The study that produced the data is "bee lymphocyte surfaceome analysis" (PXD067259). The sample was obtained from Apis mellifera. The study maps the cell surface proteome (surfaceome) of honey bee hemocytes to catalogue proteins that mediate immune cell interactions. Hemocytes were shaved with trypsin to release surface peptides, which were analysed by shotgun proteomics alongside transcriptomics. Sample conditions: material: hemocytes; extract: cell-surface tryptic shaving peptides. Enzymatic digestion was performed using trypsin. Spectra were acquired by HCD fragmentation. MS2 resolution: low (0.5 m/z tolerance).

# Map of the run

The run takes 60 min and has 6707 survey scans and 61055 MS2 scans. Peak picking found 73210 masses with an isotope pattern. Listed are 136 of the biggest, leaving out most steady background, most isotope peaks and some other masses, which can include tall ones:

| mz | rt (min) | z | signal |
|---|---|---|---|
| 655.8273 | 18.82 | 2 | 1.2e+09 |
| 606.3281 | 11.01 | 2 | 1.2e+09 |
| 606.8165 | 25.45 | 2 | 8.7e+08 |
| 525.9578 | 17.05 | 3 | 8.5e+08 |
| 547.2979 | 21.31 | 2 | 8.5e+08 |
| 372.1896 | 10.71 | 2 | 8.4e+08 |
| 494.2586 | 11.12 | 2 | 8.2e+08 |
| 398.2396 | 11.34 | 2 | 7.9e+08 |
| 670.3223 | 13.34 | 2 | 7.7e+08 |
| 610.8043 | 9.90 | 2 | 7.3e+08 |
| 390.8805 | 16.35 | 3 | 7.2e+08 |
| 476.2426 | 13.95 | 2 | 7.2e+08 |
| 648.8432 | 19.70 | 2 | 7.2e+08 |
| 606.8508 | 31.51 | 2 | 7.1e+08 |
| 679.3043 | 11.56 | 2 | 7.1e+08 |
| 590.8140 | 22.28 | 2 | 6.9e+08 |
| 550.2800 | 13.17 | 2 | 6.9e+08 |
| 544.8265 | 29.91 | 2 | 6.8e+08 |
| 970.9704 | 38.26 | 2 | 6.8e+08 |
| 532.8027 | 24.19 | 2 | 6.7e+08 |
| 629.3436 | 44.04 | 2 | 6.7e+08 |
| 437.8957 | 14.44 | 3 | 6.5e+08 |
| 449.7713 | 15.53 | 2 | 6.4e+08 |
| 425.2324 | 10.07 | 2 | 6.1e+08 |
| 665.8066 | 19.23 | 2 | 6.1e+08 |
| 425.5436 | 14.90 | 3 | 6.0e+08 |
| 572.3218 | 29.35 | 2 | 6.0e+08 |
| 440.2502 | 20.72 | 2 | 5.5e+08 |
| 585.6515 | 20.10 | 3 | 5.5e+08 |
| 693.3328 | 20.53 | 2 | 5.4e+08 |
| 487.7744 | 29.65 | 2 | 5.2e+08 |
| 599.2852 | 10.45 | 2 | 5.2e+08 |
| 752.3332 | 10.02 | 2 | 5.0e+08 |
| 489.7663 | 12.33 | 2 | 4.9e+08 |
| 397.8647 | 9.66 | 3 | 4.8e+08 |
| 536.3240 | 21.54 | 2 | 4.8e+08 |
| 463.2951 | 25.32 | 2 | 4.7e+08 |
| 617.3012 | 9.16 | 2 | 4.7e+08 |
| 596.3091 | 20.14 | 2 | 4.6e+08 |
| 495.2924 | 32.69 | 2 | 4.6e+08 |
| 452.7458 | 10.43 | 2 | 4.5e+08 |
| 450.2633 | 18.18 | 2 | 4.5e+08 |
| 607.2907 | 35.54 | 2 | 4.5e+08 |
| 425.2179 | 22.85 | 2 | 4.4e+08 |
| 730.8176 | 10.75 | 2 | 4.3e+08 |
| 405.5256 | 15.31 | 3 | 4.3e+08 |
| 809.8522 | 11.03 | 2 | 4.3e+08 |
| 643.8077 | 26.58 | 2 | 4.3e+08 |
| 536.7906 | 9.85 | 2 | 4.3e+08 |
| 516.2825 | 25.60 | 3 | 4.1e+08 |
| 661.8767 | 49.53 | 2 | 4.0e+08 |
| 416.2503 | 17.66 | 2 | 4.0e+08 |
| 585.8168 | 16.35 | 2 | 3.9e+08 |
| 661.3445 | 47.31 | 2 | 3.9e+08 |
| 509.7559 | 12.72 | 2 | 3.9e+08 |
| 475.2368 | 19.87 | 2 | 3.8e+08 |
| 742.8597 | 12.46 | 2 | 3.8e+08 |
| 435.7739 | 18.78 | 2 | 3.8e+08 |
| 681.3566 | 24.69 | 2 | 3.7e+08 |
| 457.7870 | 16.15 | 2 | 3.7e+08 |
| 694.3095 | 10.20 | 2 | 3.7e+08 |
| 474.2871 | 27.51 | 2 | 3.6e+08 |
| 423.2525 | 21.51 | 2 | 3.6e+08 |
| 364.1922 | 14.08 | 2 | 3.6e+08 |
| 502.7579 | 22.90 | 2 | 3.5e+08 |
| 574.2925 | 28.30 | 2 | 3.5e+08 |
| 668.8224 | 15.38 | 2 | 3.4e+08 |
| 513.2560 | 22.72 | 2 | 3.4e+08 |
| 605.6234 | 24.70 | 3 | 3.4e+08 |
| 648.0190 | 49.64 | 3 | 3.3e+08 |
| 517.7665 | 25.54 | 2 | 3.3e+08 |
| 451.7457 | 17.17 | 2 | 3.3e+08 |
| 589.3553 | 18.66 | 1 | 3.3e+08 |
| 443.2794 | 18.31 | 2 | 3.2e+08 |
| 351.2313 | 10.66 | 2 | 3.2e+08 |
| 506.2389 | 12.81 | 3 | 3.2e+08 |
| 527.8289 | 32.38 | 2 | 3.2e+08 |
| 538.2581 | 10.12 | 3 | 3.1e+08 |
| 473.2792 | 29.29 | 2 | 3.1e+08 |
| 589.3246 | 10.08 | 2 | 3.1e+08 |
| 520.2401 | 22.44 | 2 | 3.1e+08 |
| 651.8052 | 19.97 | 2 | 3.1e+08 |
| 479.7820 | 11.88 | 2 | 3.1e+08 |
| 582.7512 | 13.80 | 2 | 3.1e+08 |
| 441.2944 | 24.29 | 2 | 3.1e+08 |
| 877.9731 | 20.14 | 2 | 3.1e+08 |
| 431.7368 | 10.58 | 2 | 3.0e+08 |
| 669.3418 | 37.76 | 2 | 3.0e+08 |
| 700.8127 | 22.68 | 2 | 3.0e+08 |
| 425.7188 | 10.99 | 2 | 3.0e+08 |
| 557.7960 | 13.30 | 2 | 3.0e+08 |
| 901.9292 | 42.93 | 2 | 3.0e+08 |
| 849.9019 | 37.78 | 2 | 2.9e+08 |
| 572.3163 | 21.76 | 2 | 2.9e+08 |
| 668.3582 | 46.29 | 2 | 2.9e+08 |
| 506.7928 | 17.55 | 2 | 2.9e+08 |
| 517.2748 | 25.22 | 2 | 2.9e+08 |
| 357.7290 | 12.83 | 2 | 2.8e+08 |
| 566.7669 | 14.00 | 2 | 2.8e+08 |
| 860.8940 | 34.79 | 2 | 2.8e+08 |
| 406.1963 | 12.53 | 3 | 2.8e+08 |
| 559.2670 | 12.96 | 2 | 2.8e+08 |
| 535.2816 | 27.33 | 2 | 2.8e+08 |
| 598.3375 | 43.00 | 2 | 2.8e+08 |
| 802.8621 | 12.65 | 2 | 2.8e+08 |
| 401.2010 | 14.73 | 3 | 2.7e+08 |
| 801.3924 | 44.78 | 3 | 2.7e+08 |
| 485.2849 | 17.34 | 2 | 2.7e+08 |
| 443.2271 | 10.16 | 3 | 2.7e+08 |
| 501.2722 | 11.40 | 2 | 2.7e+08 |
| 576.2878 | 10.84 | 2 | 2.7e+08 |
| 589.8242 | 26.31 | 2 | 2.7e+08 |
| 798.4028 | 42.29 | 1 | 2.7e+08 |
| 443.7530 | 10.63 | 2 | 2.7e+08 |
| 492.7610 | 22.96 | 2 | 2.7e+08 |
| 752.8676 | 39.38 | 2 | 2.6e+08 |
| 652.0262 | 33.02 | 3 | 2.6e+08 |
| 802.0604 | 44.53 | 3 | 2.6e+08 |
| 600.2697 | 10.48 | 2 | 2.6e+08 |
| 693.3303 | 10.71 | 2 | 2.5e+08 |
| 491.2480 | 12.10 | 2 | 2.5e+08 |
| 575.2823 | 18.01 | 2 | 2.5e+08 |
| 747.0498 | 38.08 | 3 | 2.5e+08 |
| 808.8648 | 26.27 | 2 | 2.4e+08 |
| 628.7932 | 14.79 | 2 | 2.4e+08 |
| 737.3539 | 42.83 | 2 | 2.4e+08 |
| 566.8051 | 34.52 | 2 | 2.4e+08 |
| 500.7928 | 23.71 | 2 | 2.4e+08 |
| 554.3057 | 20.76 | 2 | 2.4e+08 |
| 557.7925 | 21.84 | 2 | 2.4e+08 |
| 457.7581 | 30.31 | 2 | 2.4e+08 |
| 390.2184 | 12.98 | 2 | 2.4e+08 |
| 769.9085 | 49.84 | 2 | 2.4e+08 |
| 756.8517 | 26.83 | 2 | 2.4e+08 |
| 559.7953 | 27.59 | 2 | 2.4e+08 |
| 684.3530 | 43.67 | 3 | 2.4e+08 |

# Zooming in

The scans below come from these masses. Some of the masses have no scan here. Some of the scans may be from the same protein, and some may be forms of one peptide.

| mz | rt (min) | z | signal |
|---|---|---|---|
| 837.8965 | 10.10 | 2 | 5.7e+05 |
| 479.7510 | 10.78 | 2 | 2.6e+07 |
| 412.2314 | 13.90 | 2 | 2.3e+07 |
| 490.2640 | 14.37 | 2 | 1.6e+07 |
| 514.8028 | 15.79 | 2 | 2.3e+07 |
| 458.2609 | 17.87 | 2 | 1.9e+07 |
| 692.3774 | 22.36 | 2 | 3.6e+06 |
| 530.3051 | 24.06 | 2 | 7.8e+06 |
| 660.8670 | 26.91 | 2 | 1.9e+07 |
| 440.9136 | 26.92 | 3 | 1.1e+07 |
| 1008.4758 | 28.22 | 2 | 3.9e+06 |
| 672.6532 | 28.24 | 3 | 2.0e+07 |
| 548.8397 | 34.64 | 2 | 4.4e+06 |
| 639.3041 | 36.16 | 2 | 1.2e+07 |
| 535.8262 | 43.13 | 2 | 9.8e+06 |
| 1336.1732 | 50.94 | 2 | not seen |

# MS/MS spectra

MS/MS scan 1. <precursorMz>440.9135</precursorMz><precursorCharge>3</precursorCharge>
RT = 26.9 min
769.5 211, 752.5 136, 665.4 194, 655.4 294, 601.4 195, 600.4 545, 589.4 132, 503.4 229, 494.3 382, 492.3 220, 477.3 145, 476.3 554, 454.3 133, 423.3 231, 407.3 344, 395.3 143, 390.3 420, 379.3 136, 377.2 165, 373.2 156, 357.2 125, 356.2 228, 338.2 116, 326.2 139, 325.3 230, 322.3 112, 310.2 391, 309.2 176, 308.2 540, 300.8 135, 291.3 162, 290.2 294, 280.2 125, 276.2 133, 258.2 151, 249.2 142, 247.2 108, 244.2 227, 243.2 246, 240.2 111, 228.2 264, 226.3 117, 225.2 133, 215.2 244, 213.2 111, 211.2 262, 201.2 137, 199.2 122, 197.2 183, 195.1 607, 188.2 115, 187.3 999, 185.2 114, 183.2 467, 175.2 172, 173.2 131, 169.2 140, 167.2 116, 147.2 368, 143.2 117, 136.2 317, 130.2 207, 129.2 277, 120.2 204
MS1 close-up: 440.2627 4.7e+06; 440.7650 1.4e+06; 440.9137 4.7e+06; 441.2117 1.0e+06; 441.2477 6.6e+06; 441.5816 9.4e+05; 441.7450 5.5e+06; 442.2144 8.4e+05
Fragment annotation: 129.2 (y1-H2O) | 147.2 (y1) | 195.1 (b2) | 258.2 (y2-H2O) | 276.2 (y2) | 280.2 (a3) | 290.2 (b3-H2O) | 308.2 (b3) | 373.2 (y3-NH3) | 379.3 (a4) | 390.3 (y3) | 407.3 (b4) | 476.3 (b5-H2O) | 477.3 (b5-H2O iso1) | 494.3 (b5) | 503.4 (y4) | 589.4 (b6-H2O) | 600.4 (y5) | 601.4 (y5 iso1)
Likeliest peptide: HGLVSLNPLNEK
Assignment confidence: confident
Source protein: GrpE protein homolog (LOC551769, A0A7M7GSS6)

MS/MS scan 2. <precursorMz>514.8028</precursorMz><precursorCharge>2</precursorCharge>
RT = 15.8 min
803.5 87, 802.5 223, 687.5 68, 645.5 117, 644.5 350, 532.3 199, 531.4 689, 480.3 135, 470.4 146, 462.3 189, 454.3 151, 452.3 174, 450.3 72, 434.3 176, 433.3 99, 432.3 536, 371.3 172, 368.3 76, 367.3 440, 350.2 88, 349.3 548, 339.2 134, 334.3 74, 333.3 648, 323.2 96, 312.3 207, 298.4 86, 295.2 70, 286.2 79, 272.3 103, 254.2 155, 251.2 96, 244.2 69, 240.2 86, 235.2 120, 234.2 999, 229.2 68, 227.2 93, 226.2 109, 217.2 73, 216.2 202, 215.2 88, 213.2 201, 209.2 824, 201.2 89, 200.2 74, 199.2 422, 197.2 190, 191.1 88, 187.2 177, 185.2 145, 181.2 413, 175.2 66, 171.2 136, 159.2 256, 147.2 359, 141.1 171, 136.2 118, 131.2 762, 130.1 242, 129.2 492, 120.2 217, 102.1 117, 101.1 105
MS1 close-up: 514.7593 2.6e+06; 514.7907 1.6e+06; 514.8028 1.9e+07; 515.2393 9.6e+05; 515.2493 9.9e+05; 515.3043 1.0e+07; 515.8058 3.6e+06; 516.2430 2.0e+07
Fragment annotation: 102.1 (a1) | 129.2 (y1-H2O) | 147.2 (y1) | 199.2 (a2) | 209.2 (b2-H2O) | 216.2 (y2-H2O) | 227.2 (b2) | 234.2 (y2) | 333.3 (y3) | 367.3 (b4-H2O) | 432.3 (y4) | 433.3 (y4 iso1) | 450.3 (y9²⁺) | 480.3 (b5-H2O) | 531.4 (y5) | 532.3 (y5 iso1) | 644.5 (y6) | 645.5 (y6 iso1) | 802.5 (y8) | 803.5 (y8 iso1)
Likeliest peptide: EPGTIVVVSK
Assignment confidence: confident
Source protein: GrpE protein homolog (LOC551769, A0A7M7GSS6)

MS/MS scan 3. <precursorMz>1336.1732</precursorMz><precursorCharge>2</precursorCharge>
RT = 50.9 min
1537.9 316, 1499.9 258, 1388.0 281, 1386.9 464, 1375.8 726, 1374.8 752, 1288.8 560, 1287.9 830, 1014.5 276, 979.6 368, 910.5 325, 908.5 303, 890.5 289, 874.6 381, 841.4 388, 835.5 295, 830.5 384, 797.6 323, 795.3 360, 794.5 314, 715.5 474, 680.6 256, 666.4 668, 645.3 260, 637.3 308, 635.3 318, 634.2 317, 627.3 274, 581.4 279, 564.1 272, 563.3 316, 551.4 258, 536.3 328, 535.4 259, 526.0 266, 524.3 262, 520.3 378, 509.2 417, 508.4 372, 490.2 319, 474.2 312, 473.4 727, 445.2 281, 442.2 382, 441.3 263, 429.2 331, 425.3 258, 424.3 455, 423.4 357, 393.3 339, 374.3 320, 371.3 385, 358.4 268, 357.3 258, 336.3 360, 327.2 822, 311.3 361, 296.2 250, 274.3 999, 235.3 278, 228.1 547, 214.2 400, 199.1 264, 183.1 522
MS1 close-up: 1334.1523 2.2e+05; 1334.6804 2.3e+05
Fragment annotation: 336.3 (b3) | 357.3 (y4-NH3) | 374.3 (y4) | 473.4 (y5) | 474.2 (y5 iso1) | 508.4 (b5) | 715.5 (y7) | 830.5 (y8) | 874.6 (y17²⁺) | 1014.5 (y10) | 1287.9 (y13) | 1288.8 (y13 iso1) | 1386.9 (y14) | 1388.0 (y14 iso1) | 1499.9 (y15)
Likeliest peptide: YDGTAVTDTTFLVGSEALDEIVGGLK
Assignment confidence: probable
Source protein: tRNA (uracil(54)-C(5))-methyltransferase (LOC100578201, A0A7M7LN43)

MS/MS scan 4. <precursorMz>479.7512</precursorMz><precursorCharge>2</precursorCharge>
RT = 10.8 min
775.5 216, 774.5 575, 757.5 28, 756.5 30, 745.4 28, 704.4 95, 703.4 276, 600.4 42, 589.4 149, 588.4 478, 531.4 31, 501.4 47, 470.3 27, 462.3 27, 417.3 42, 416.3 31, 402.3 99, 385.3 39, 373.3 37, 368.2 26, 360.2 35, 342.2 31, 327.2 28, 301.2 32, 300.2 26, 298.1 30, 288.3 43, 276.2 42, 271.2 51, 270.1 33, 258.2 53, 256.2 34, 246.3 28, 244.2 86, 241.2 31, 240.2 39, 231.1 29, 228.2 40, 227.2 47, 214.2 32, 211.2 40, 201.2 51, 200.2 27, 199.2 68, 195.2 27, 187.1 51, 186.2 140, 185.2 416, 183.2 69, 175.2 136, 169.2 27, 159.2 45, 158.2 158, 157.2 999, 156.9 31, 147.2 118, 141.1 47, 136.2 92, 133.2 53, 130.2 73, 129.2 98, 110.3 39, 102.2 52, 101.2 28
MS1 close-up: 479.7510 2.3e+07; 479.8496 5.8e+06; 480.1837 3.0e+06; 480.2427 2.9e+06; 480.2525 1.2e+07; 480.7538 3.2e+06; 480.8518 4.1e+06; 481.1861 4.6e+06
Fragment annotation: 157.2 (a2) | 175.2 (y1) | 185.2 (b2) | 256.2 (b3) | 288.3 (y2) | 385.3 (y3-NH3) | 402.3 (y3) | 531.4 (y4) | 588.4 (y5) | 589.4 (y5 iso1) | 703.4 (y6) | 704.4 (y6 iso1) | 774.5 (y7) | 775.5 (y7 iso1)
Likeliest peptide: ALADGENLR
Assignment confidence: confident
Source protein: GrpE protein homolog (LOC551769, A0A7M7GSS6)

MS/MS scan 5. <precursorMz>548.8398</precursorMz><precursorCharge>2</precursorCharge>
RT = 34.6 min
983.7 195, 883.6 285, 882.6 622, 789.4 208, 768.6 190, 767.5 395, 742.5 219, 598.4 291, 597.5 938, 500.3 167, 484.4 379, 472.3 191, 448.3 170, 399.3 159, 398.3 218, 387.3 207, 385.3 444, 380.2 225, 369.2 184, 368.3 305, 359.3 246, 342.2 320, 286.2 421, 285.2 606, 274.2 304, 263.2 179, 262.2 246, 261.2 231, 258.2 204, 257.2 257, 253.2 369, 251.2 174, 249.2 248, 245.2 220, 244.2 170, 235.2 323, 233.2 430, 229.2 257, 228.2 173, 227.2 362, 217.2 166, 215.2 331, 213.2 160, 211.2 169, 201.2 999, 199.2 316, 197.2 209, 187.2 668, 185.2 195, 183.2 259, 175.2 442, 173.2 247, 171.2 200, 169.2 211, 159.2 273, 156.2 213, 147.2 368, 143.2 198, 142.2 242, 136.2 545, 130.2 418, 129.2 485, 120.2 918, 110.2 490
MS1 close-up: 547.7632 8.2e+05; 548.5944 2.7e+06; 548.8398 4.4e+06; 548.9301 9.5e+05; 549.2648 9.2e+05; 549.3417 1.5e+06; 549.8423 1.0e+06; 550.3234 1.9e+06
Fragment annotation: 175.2 (y1) | 187.2 (a2) | 197.2 (b2-H2O) | 215.2 (b2) | 359.3 (a4) | 385.3 (y3) | 387.3 (b4) | 472.3 (a5) | 484.4 (y4) | 500.3 (b5) | 597.5 (y5) | 598.4 (y5 iso1) | 767.5 (y7) | 768.6 (y7 iso1) | 882.6 (y8) | 883.6 (y8 iso1) | 983.7 (y9)
Likeliest peptide: LTDGIIVPIR
Assignment confidence: confident
Source protein: Uncharacterized protein LOC726100 isoform X1 (LOC726100, A0A7M7GJE0)

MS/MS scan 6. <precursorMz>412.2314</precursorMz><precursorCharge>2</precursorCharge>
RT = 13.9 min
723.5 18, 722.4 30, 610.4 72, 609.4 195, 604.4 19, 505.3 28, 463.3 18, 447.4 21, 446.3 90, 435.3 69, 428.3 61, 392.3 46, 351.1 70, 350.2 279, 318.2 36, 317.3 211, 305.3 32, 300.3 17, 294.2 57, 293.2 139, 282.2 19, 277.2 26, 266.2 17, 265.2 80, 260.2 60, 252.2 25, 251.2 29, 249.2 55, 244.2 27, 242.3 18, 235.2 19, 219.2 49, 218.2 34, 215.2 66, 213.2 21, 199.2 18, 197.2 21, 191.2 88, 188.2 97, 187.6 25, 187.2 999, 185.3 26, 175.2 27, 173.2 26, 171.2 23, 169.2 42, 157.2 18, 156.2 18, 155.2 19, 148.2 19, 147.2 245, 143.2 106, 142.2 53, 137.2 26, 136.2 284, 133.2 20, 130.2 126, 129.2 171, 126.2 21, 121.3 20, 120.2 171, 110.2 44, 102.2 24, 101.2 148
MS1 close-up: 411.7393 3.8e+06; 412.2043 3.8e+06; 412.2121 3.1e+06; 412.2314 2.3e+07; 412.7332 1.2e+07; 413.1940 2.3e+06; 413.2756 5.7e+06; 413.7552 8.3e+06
Fragment annotation: 129.2 (y1-H2O) | 136.2 (Imm-Y) | 147.2 (y1) | 187.2 (a2) | 197.2 (b2-H2O) | 215.2 (b2) | 260.2 (y2) | 305.3 (y5²⁺) | 317.3 (y3) | 350.2 (a3) | 428.3 (y4-H2O) | 446.3 (y4) | 447.4 (y4 iso1) | 609.4 (y5) | 610.4 (y5 iso1) | 722.4 (y6) | 723.5 (y6 iso1)
Likeliest peptide: TLYEGLK
Assignment confidence: probable
Source protein: GrpE protein homolog (LOC551769, A0A7M7GSS6)

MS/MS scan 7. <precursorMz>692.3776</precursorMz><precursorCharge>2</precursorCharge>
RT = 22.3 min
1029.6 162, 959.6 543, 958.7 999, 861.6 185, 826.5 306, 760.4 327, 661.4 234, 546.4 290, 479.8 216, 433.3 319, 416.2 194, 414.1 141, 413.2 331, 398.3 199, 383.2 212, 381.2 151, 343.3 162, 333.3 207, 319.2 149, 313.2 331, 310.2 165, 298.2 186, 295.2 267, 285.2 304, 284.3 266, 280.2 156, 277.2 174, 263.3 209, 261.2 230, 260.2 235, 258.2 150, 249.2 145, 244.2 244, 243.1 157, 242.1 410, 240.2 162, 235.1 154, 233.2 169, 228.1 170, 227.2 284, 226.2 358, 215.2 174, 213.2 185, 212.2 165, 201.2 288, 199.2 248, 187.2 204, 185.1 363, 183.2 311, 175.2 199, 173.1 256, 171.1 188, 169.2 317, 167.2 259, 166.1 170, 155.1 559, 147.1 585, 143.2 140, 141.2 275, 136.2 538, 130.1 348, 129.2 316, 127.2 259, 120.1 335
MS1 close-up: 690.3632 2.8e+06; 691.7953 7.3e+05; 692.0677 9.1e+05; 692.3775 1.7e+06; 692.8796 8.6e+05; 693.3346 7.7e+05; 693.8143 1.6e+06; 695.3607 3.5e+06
Fragment annotation: 129.2 (y1-H2O) | 130.1 (y1-NH3) | 147.1 (y1) | 173.1 (a2) | 183.2 (b2-H2O) | 201.2 (b2) | 240.2 (b3-H2O) | 258.2 (b3) | 319.2 (y3) | 398.3 (a5) | 416.2 (y4-NH3) | 433.3 (y4) | 479.8 (y9²⁺) | 546.4 (y5) | 661.4 (y6) | 760.4 (y7) | 861.6 (y8) | 958.7 (y9) | 959.6 (y9 iso1) | 1029.6 (y10)
Likeliest peptide: LSGPAPTVDINTAK
Assignment confidence: confident
Source protein: tRNA (uracil(54)-C(5))-methyltransferase (LOC100578201, A0A7M7LN43)

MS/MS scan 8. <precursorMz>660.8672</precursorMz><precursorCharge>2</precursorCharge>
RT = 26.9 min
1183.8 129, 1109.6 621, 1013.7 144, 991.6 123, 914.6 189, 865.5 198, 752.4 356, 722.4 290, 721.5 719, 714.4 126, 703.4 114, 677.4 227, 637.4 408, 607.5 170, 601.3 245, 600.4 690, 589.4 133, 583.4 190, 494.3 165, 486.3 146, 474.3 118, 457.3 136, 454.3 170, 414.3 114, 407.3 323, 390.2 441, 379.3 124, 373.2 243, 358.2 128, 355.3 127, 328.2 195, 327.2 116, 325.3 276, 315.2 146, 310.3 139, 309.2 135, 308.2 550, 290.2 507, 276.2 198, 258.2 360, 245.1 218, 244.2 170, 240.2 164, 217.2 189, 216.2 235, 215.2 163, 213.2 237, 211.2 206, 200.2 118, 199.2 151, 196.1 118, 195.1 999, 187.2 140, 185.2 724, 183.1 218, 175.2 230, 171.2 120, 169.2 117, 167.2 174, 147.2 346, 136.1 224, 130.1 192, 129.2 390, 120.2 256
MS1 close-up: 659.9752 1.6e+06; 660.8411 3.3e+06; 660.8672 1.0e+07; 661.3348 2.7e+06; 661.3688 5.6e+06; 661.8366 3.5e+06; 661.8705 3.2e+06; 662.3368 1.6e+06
The same neutral mass as scan 1, in a different charge state and at about the same time. Shared peaks include that scan's b2, b3, b4, b5, y1, y2, y3 and y5.
Fragment annotation: 129.2 (y1-H2O) | 147.2 (y1) | 167.2 (a2) | 195.1 (b2) | 258.2 (y2-H2O) | 276.2 (y2) | 290.2 (b3-H2O) | 308.2 (b3) | 373.2 (y3-NH3) | 379.3 (a4) | 390.2 (y3) | 407.3 (b4) | 414.3 (y7²⁺) | 486.3 (y4-NH3) | 494.3 (b5) | 583.4 (y5-NH3 or y11-H2O²⁺) | 589.4 (b6-H2O) | 600.4 (y5) | 601.3 (y5 iso1) | 607.5 (b6) | 703.4 (b7-H2O) | 714.4 (y6) | 721.5 (b7) | 722.4 (b7 iso1) | 914.6 (y8) | 1013.7 (y9) | 1183.8 (y11)
Likeliest peptide: HGLVSLNPLNEK
Assignment confidence: confident
Source protein: GrpE protein homolog (LOC551769, A0A7M7GSS6)

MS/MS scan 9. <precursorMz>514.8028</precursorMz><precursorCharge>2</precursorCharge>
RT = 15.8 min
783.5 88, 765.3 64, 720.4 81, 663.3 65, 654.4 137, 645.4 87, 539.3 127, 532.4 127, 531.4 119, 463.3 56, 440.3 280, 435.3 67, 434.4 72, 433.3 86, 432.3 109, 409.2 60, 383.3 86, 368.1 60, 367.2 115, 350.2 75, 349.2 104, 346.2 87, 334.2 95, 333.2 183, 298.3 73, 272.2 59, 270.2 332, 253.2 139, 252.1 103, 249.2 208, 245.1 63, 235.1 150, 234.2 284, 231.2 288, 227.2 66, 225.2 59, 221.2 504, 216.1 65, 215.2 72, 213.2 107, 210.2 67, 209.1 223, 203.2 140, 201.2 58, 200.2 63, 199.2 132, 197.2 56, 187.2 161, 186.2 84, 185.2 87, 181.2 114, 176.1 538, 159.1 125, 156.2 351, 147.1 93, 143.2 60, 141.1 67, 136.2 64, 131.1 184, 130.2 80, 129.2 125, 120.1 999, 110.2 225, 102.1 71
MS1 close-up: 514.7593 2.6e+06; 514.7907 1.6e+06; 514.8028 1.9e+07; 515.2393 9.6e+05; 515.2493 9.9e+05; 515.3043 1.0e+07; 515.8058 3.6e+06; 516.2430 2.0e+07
The same precursor as scan 2 and at about the same time. Recurring here: that scan's b2, y1, y2, y3, y4 and y5.
Fragment annotation: 102.1 (a1) | 129.2 (y1-H2O) | 147.1 (y1) | 199.2 (a2) | 209.1 (b2-H2O) | 227.2 (b2) | 234.2 (y2) | 333.2 (y3) | 367.2 (b4-H2O) | 432.3 (y4) | 531.4 (y5)
Likeliest peptide: EPGTIVVVSK
Assignment confidence: probable
Source protein: GrpE protein homolog (LOC551769, A0A7M7GSS6)

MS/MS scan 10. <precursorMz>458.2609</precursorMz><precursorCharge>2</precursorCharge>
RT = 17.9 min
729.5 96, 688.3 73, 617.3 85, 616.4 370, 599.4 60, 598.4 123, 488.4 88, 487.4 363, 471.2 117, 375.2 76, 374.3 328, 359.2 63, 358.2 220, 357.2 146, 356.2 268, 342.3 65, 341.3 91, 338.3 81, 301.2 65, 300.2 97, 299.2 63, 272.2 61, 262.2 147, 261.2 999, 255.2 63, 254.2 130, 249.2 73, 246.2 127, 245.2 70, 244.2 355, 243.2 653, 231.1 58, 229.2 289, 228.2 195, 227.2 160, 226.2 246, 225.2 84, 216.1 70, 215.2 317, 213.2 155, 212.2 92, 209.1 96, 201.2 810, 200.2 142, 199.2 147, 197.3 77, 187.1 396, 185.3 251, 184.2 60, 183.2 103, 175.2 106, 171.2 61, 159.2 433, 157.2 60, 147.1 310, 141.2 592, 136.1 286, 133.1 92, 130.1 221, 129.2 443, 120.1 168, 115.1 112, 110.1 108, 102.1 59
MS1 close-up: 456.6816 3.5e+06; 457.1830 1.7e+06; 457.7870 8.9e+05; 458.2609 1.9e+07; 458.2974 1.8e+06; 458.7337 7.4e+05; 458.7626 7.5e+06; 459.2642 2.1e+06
Fragment annotation: 129.2 (y1-H2O) | 147.1 (y1) | 159.2 (a2) | 187.1 (b2) | 243.2 (y2-H2O) | 261.2 (y2) | 272.2 (a3) | 300.2 (b3) | 356.2 (y3-H2O or y6-H2O²⁺) | 374.3 (y3) | 375.2 (y3 iso1) | 487.4 (y4) | 488.4 (y4 iso1) | 598.4 (y5-H2O) | 616.4 (y5) | 617.3 (y5 iso1) | 729.5 (y6)
Likeliest peptide: ADIELINK
Assignment confidence: confident
Source protein: GrpE protein homolog (LOC551769, A0A7M7GSS6)

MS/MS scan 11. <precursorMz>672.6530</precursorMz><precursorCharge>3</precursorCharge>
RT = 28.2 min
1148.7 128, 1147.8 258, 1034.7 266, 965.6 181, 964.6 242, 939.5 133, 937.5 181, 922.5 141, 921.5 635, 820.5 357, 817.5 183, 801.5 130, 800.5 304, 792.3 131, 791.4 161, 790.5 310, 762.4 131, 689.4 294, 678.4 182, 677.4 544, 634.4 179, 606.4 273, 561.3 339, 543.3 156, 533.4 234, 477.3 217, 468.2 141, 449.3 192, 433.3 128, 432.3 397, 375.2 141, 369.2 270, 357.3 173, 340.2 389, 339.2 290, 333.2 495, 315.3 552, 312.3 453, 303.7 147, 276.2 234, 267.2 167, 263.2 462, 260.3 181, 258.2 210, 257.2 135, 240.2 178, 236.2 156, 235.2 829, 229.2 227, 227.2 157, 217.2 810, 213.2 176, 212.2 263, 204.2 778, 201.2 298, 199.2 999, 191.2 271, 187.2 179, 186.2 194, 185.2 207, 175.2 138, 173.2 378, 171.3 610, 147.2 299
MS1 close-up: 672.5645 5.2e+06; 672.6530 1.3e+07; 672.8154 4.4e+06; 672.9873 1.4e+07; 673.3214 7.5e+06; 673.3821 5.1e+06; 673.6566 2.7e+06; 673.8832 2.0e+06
Fragment annotation: 147.2 (y1) | 204.2 (y2) | 235.2 (a2) | 263.2 (b2) | 315.3 (y3-H2O) | 333.2 (y3) | 432.3 (y4) | 433.3 (y4 iso1) | 543.3 (y5-H2O) | 561.3 (y5) | 689.4 (y6) | 800.5 (y7-NH3) | 801.5 (y7-NH3 iso1) | 817.5 (y7) | 939.5 (b8) | 964.6 (y8) | 965.6 (y8 iso1)
Likeliest peptide: FDPNQHEALFQQEVEGK
Assignment confidence: confident
Source protein: GrpE protein homolog (LOC551769, A0A7M7GSS6)

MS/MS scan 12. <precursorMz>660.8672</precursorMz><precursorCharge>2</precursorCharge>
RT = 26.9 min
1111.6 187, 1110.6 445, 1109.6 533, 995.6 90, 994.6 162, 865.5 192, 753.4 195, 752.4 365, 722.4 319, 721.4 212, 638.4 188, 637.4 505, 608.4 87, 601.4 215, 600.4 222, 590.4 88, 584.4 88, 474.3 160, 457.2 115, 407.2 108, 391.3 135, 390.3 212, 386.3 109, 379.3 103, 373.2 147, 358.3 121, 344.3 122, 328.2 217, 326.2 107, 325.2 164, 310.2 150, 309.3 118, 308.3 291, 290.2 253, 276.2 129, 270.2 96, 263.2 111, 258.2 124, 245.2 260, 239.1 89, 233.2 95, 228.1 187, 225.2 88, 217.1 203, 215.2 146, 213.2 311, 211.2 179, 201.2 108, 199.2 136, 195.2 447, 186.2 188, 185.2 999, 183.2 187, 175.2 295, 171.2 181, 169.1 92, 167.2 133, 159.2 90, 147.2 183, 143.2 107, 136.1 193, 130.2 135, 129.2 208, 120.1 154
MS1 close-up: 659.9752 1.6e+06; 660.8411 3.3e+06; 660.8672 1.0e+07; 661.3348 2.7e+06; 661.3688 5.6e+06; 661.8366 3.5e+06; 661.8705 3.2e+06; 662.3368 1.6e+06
The same precursor as scan 8 and at about the same time. The peaks in common include scan 8's b2, b3, b4, b7, y1, y2, y3 and y5.
Fragment annotation: 129.2 (y1-H2O) | 147.2 (y1) | 167.2 (a2) | 195.2 (b2) | 258.2 (y2-H2O) | 276.2 (y2) | 290.2 (b3-H2O) | 308.3 (b3) | 373.2 (y3-NH3) | 379.3 (a4) | 390.3 (y3) | 407.2 (b4) | 600.4 (y5) | 721.4 (b7)
Likeliest peptide: HGLVSLNPLNEK
Assignment confidence: confident
Source protein: GrpE protein homolog (LOC551769, A0A7M7GSS6)

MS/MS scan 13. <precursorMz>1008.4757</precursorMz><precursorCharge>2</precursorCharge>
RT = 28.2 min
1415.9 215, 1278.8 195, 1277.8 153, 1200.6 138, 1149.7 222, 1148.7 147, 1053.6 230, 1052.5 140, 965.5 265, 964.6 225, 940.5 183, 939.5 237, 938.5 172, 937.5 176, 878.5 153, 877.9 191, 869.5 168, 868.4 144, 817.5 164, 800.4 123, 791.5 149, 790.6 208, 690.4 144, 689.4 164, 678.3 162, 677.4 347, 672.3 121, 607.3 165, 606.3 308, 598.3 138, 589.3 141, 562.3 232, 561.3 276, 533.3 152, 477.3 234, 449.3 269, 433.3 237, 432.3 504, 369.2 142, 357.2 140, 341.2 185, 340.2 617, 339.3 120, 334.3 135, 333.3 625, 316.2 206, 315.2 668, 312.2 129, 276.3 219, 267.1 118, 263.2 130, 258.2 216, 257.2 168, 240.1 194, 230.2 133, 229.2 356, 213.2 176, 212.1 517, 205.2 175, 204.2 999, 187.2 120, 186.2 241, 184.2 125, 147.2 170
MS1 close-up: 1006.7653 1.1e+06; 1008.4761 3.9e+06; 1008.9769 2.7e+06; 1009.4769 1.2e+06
The same neutral mass as scan 11, in a different charge state and at about the same time. Recurring here: that scan's y1, y2, y3, y4, y5, y6, y7 and y8.
Fragment annotation: 147.2 (y1) | 186.2 (y2-H2O) | 204.2 (y2) | 263.2 (b2) | 315.2 (y3-H2O) | 333.3 (y3) | 432.3 (y4) | 561.3 (y5) | 689.4 (y6) | 800.4 (y7-NH3) | 817.5 (y7) | 868.4 (b7) | 939.5 (b8) | 940.5 (b8 iso1) | 964.6 (y8) | 1052.5 (b9) | 1148.7 (y10) | 1277.8 (y11)
Likeliest peptide: FDPNQHEALFQQEVEGK
Assignment confidence: confident
Source protein: GrpE protein homolog (LOC551769, A0A7M7GSS6)

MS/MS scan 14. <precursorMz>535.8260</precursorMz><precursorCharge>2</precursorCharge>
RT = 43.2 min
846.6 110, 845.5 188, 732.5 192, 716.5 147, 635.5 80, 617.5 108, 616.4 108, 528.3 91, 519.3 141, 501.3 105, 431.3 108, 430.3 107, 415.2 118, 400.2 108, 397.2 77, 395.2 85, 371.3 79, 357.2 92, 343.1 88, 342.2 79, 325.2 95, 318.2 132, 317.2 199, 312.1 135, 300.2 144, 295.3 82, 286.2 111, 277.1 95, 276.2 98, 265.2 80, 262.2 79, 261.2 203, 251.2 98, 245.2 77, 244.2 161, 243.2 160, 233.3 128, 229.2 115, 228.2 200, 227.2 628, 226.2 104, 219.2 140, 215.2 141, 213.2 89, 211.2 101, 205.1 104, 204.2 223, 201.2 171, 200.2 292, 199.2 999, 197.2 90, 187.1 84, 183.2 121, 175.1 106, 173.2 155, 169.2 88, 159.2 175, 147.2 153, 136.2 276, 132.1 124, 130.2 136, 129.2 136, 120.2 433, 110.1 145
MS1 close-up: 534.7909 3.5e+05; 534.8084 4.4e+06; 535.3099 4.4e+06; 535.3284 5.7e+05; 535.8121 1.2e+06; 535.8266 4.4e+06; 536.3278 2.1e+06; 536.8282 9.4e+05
Fragment annotation: 129.2 (y1-H2O) | 147.2 (y1) | 187.1 (y2-NH3) | 199.2 (a2) | 204.2 (y2) | 227.2 (b2) | 317.2 (y3) | 430.3 (y4) | 616.4 (y6)
Likeliest peptide: LLEVADILGK
Assignment confidence: confident
Source protein: GrpE protein homolog (LOC551769, A0A7M7GSS6)

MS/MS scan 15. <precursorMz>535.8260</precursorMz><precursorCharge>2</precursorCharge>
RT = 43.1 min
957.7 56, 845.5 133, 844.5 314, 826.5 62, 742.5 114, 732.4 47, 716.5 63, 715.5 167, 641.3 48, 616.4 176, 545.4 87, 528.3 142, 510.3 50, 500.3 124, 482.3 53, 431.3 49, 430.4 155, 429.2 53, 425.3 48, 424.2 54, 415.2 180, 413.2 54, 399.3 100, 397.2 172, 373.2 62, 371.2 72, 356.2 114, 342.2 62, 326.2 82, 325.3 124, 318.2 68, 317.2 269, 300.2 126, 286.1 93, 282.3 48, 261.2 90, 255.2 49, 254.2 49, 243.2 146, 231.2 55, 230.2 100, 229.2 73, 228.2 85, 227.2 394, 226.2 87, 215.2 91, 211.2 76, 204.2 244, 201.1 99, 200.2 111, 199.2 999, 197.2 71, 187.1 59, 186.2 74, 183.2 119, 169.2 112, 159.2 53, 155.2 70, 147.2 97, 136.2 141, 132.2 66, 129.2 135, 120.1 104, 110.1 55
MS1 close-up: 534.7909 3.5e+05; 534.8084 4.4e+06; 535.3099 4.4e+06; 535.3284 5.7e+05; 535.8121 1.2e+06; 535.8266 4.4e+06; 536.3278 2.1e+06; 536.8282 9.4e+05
The same precursor as scan 14 and at about the same time. Shared peaks include scan 14's b2, y1, y2, y3, y4 and y6.
Fragment annotation: 129.2 (y1-H2O) | 147.2 (y1) | 186.2 (y2-H2O) | 199.2 (a2) | 204.2 (y2) | 227.2 (b2) | 300.2 (y3-NH3) | 317.2 (y3) | 356.2 (b3) | 430.4 (y4) | 431.3 (y4 iso1) | 528.3 (y5-NH3) | 545.4 (y5) | 616.4 (y6) | 641.3 (b6) | 715.5 (y7) | 716.5 (y7 iso1) | 826.5 (y8-H2O) | 844.5 (y8) | 845.5 (y8 iso1) | 957.7 (y9)
Likeliest peptide: LLEVADILGK
Assignment confidence: confident
Source protein: GrpE protein homolog (LOC551769, A0A7M7GSS6)

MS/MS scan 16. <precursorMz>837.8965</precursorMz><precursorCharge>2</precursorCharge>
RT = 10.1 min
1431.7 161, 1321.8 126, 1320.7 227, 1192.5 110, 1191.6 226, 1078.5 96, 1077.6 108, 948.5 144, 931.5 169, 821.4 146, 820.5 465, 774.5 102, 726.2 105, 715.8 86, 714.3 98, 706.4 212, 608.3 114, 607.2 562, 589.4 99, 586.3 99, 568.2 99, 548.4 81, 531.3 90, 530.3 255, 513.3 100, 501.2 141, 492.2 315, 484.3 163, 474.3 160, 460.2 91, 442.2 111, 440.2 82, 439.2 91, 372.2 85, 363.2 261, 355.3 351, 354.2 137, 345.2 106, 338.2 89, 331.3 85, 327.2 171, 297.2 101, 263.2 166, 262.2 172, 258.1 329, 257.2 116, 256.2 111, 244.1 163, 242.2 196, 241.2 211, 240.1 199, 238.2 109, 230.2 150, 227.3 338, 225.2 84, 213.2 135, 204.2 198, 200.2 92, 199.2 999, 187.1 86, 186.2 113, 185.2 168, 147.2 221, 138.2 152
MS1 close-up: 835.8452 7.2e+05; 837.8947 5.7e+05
Fragment annotation: 147.2 (y1) | 199.2 (a2) | 227.3 (b2) | 262.2 (y2) | 338.2 (b3-NH3) | 345.2 (y3-H2O) | 355.3 (b3) | 363.2 (y3) | 474.3 (y4-H2O) | 484.3 (b4) | 492.2 (y4) | 607.2 (y5) | 608.3 (y5 iso1) | 706.4 (y6) | 820.5 (y7) | 821.4 (y7 iso1) | 948.5 (y8) | 1077.6 (y9) | 1191.6 (y10) | 1192.5 (y10 iso1) | 1320.7 (y11) | 1321.8 (y11 iso1)
Likeliest peptide: IIQENEQNVDETDK
Assignment confidence: confident
Source protein: tRNA (uracil(54)-C(5))-methyltransferase (LOC100578201, A0A7M7LN43)

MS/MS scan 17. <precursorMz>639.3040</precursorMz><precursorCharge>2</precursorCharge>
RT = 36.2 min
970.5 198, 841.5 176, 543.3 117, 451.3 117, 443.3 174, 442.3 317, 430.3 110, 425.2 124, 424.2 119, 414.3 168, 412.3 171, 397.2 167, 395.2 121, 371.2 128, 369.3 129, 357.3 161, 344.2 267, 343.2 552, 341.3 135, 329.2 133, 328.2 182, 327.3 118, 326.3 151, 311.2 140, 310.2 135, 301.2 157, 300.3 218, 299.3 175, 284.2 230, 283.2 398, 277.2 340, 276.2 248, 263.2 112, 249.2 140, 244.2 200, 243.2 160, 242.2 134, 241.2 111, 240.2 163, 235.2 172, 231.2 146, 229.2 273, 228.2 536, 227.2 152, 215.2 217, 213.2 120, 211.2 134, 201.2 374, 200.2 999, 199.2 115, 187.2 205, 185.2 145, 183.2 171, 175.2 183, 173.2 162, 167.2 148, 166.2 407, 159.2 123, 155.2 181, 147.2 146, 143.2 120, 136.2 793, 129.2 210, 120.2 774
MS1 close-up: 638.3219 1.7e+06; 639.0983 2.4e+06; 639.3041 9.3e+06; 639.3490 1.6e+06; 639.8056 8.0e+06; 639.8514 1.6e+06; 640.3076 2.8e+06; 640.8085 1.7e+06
Fragment annotation: no ion series assigned
Likeliest peptide: no peptide assigned

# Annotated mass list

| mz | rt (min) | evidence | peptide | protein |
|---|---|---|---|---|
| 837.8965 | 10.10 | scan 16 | IIQENEQNVDETDK | tRNA (uracil(54)-C(5))-methyltransferase (A0A7M7LN43) |
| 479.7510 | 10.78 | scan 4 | ALADGENLR | GrpE protein homolog (A0A7M7GSS6) |
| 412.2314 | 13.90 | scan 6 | TLYEGLK | GrpE protein homolog (A0A7M7GSS6) |
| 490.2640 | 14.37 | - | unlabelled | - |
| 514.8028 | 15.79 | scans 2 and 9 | EPGTIVVVSK | GrpE protein homolog (A0A7M7GSS6) |
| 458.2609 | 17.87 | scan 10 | ADIELINK | GrpE protein homolog (A0A7M7GSS6) |
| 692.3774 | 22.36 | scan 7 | LSGPAPTVDINTAK | tRNA (uracil(54)-C(5))-methyltransferase (A0A7M7LN43) |
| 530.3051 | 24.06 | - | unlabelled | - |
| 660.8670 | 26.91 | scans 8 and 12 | HGLVSLNPLNEK | GrpE protein homolog (A0A7M7GSS6) |
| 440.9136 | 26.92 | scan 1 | HGLVSLNPLNEK | GrpE protein homolog (A0A7M7GSS6) |
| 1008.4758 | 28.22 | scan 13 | FDPNQHEALFQQEVEGK | GrpE protein homolog (A0A7M7GSS6) |
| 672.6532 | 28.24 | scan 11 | FDPNQHEALFQQEVEGK | GrpE protein homolog (A0A7M7GSS6) |
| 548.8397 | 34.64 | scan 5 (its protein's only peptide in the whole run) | LTDGIIVPIR | Uncharacterized protein LOC726100 isoform X1 (A0A7M7GJE0) (rests on one peptide) |
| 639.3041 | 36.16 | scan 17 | unlabelled | - |
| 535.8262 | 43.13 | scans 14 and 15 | LLEVADILGK | GrpE protein homolog (A0A7M7GSS6) |
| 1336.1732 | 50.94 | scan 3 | YDGTAVTDTTFLVGSEALDEIVGGLK | tRNA (uracil(54)-C(5))-methyltransferase (A0A7M7LN43) |

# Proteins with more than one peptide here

- Scans 1, 2, 4, 6, 8, 9, 10, 11, 12, 13, 14 and 15: 7 peptides of GrpE protein homolog (LOC551769, A0A7M7GSS6). These scans cover residues 76-83, 102-110, 132-141, 160-166 and 179-217 of its 237 residues.
- Scans 3, 7 and 16: 3 peptides of tRNA (uracil(54)-C(5))-methyltransferase (LOC100578201, A0A7M7LN43). These scans cover residues 472-497, 709-722 and 868-881 of its 1500 residues.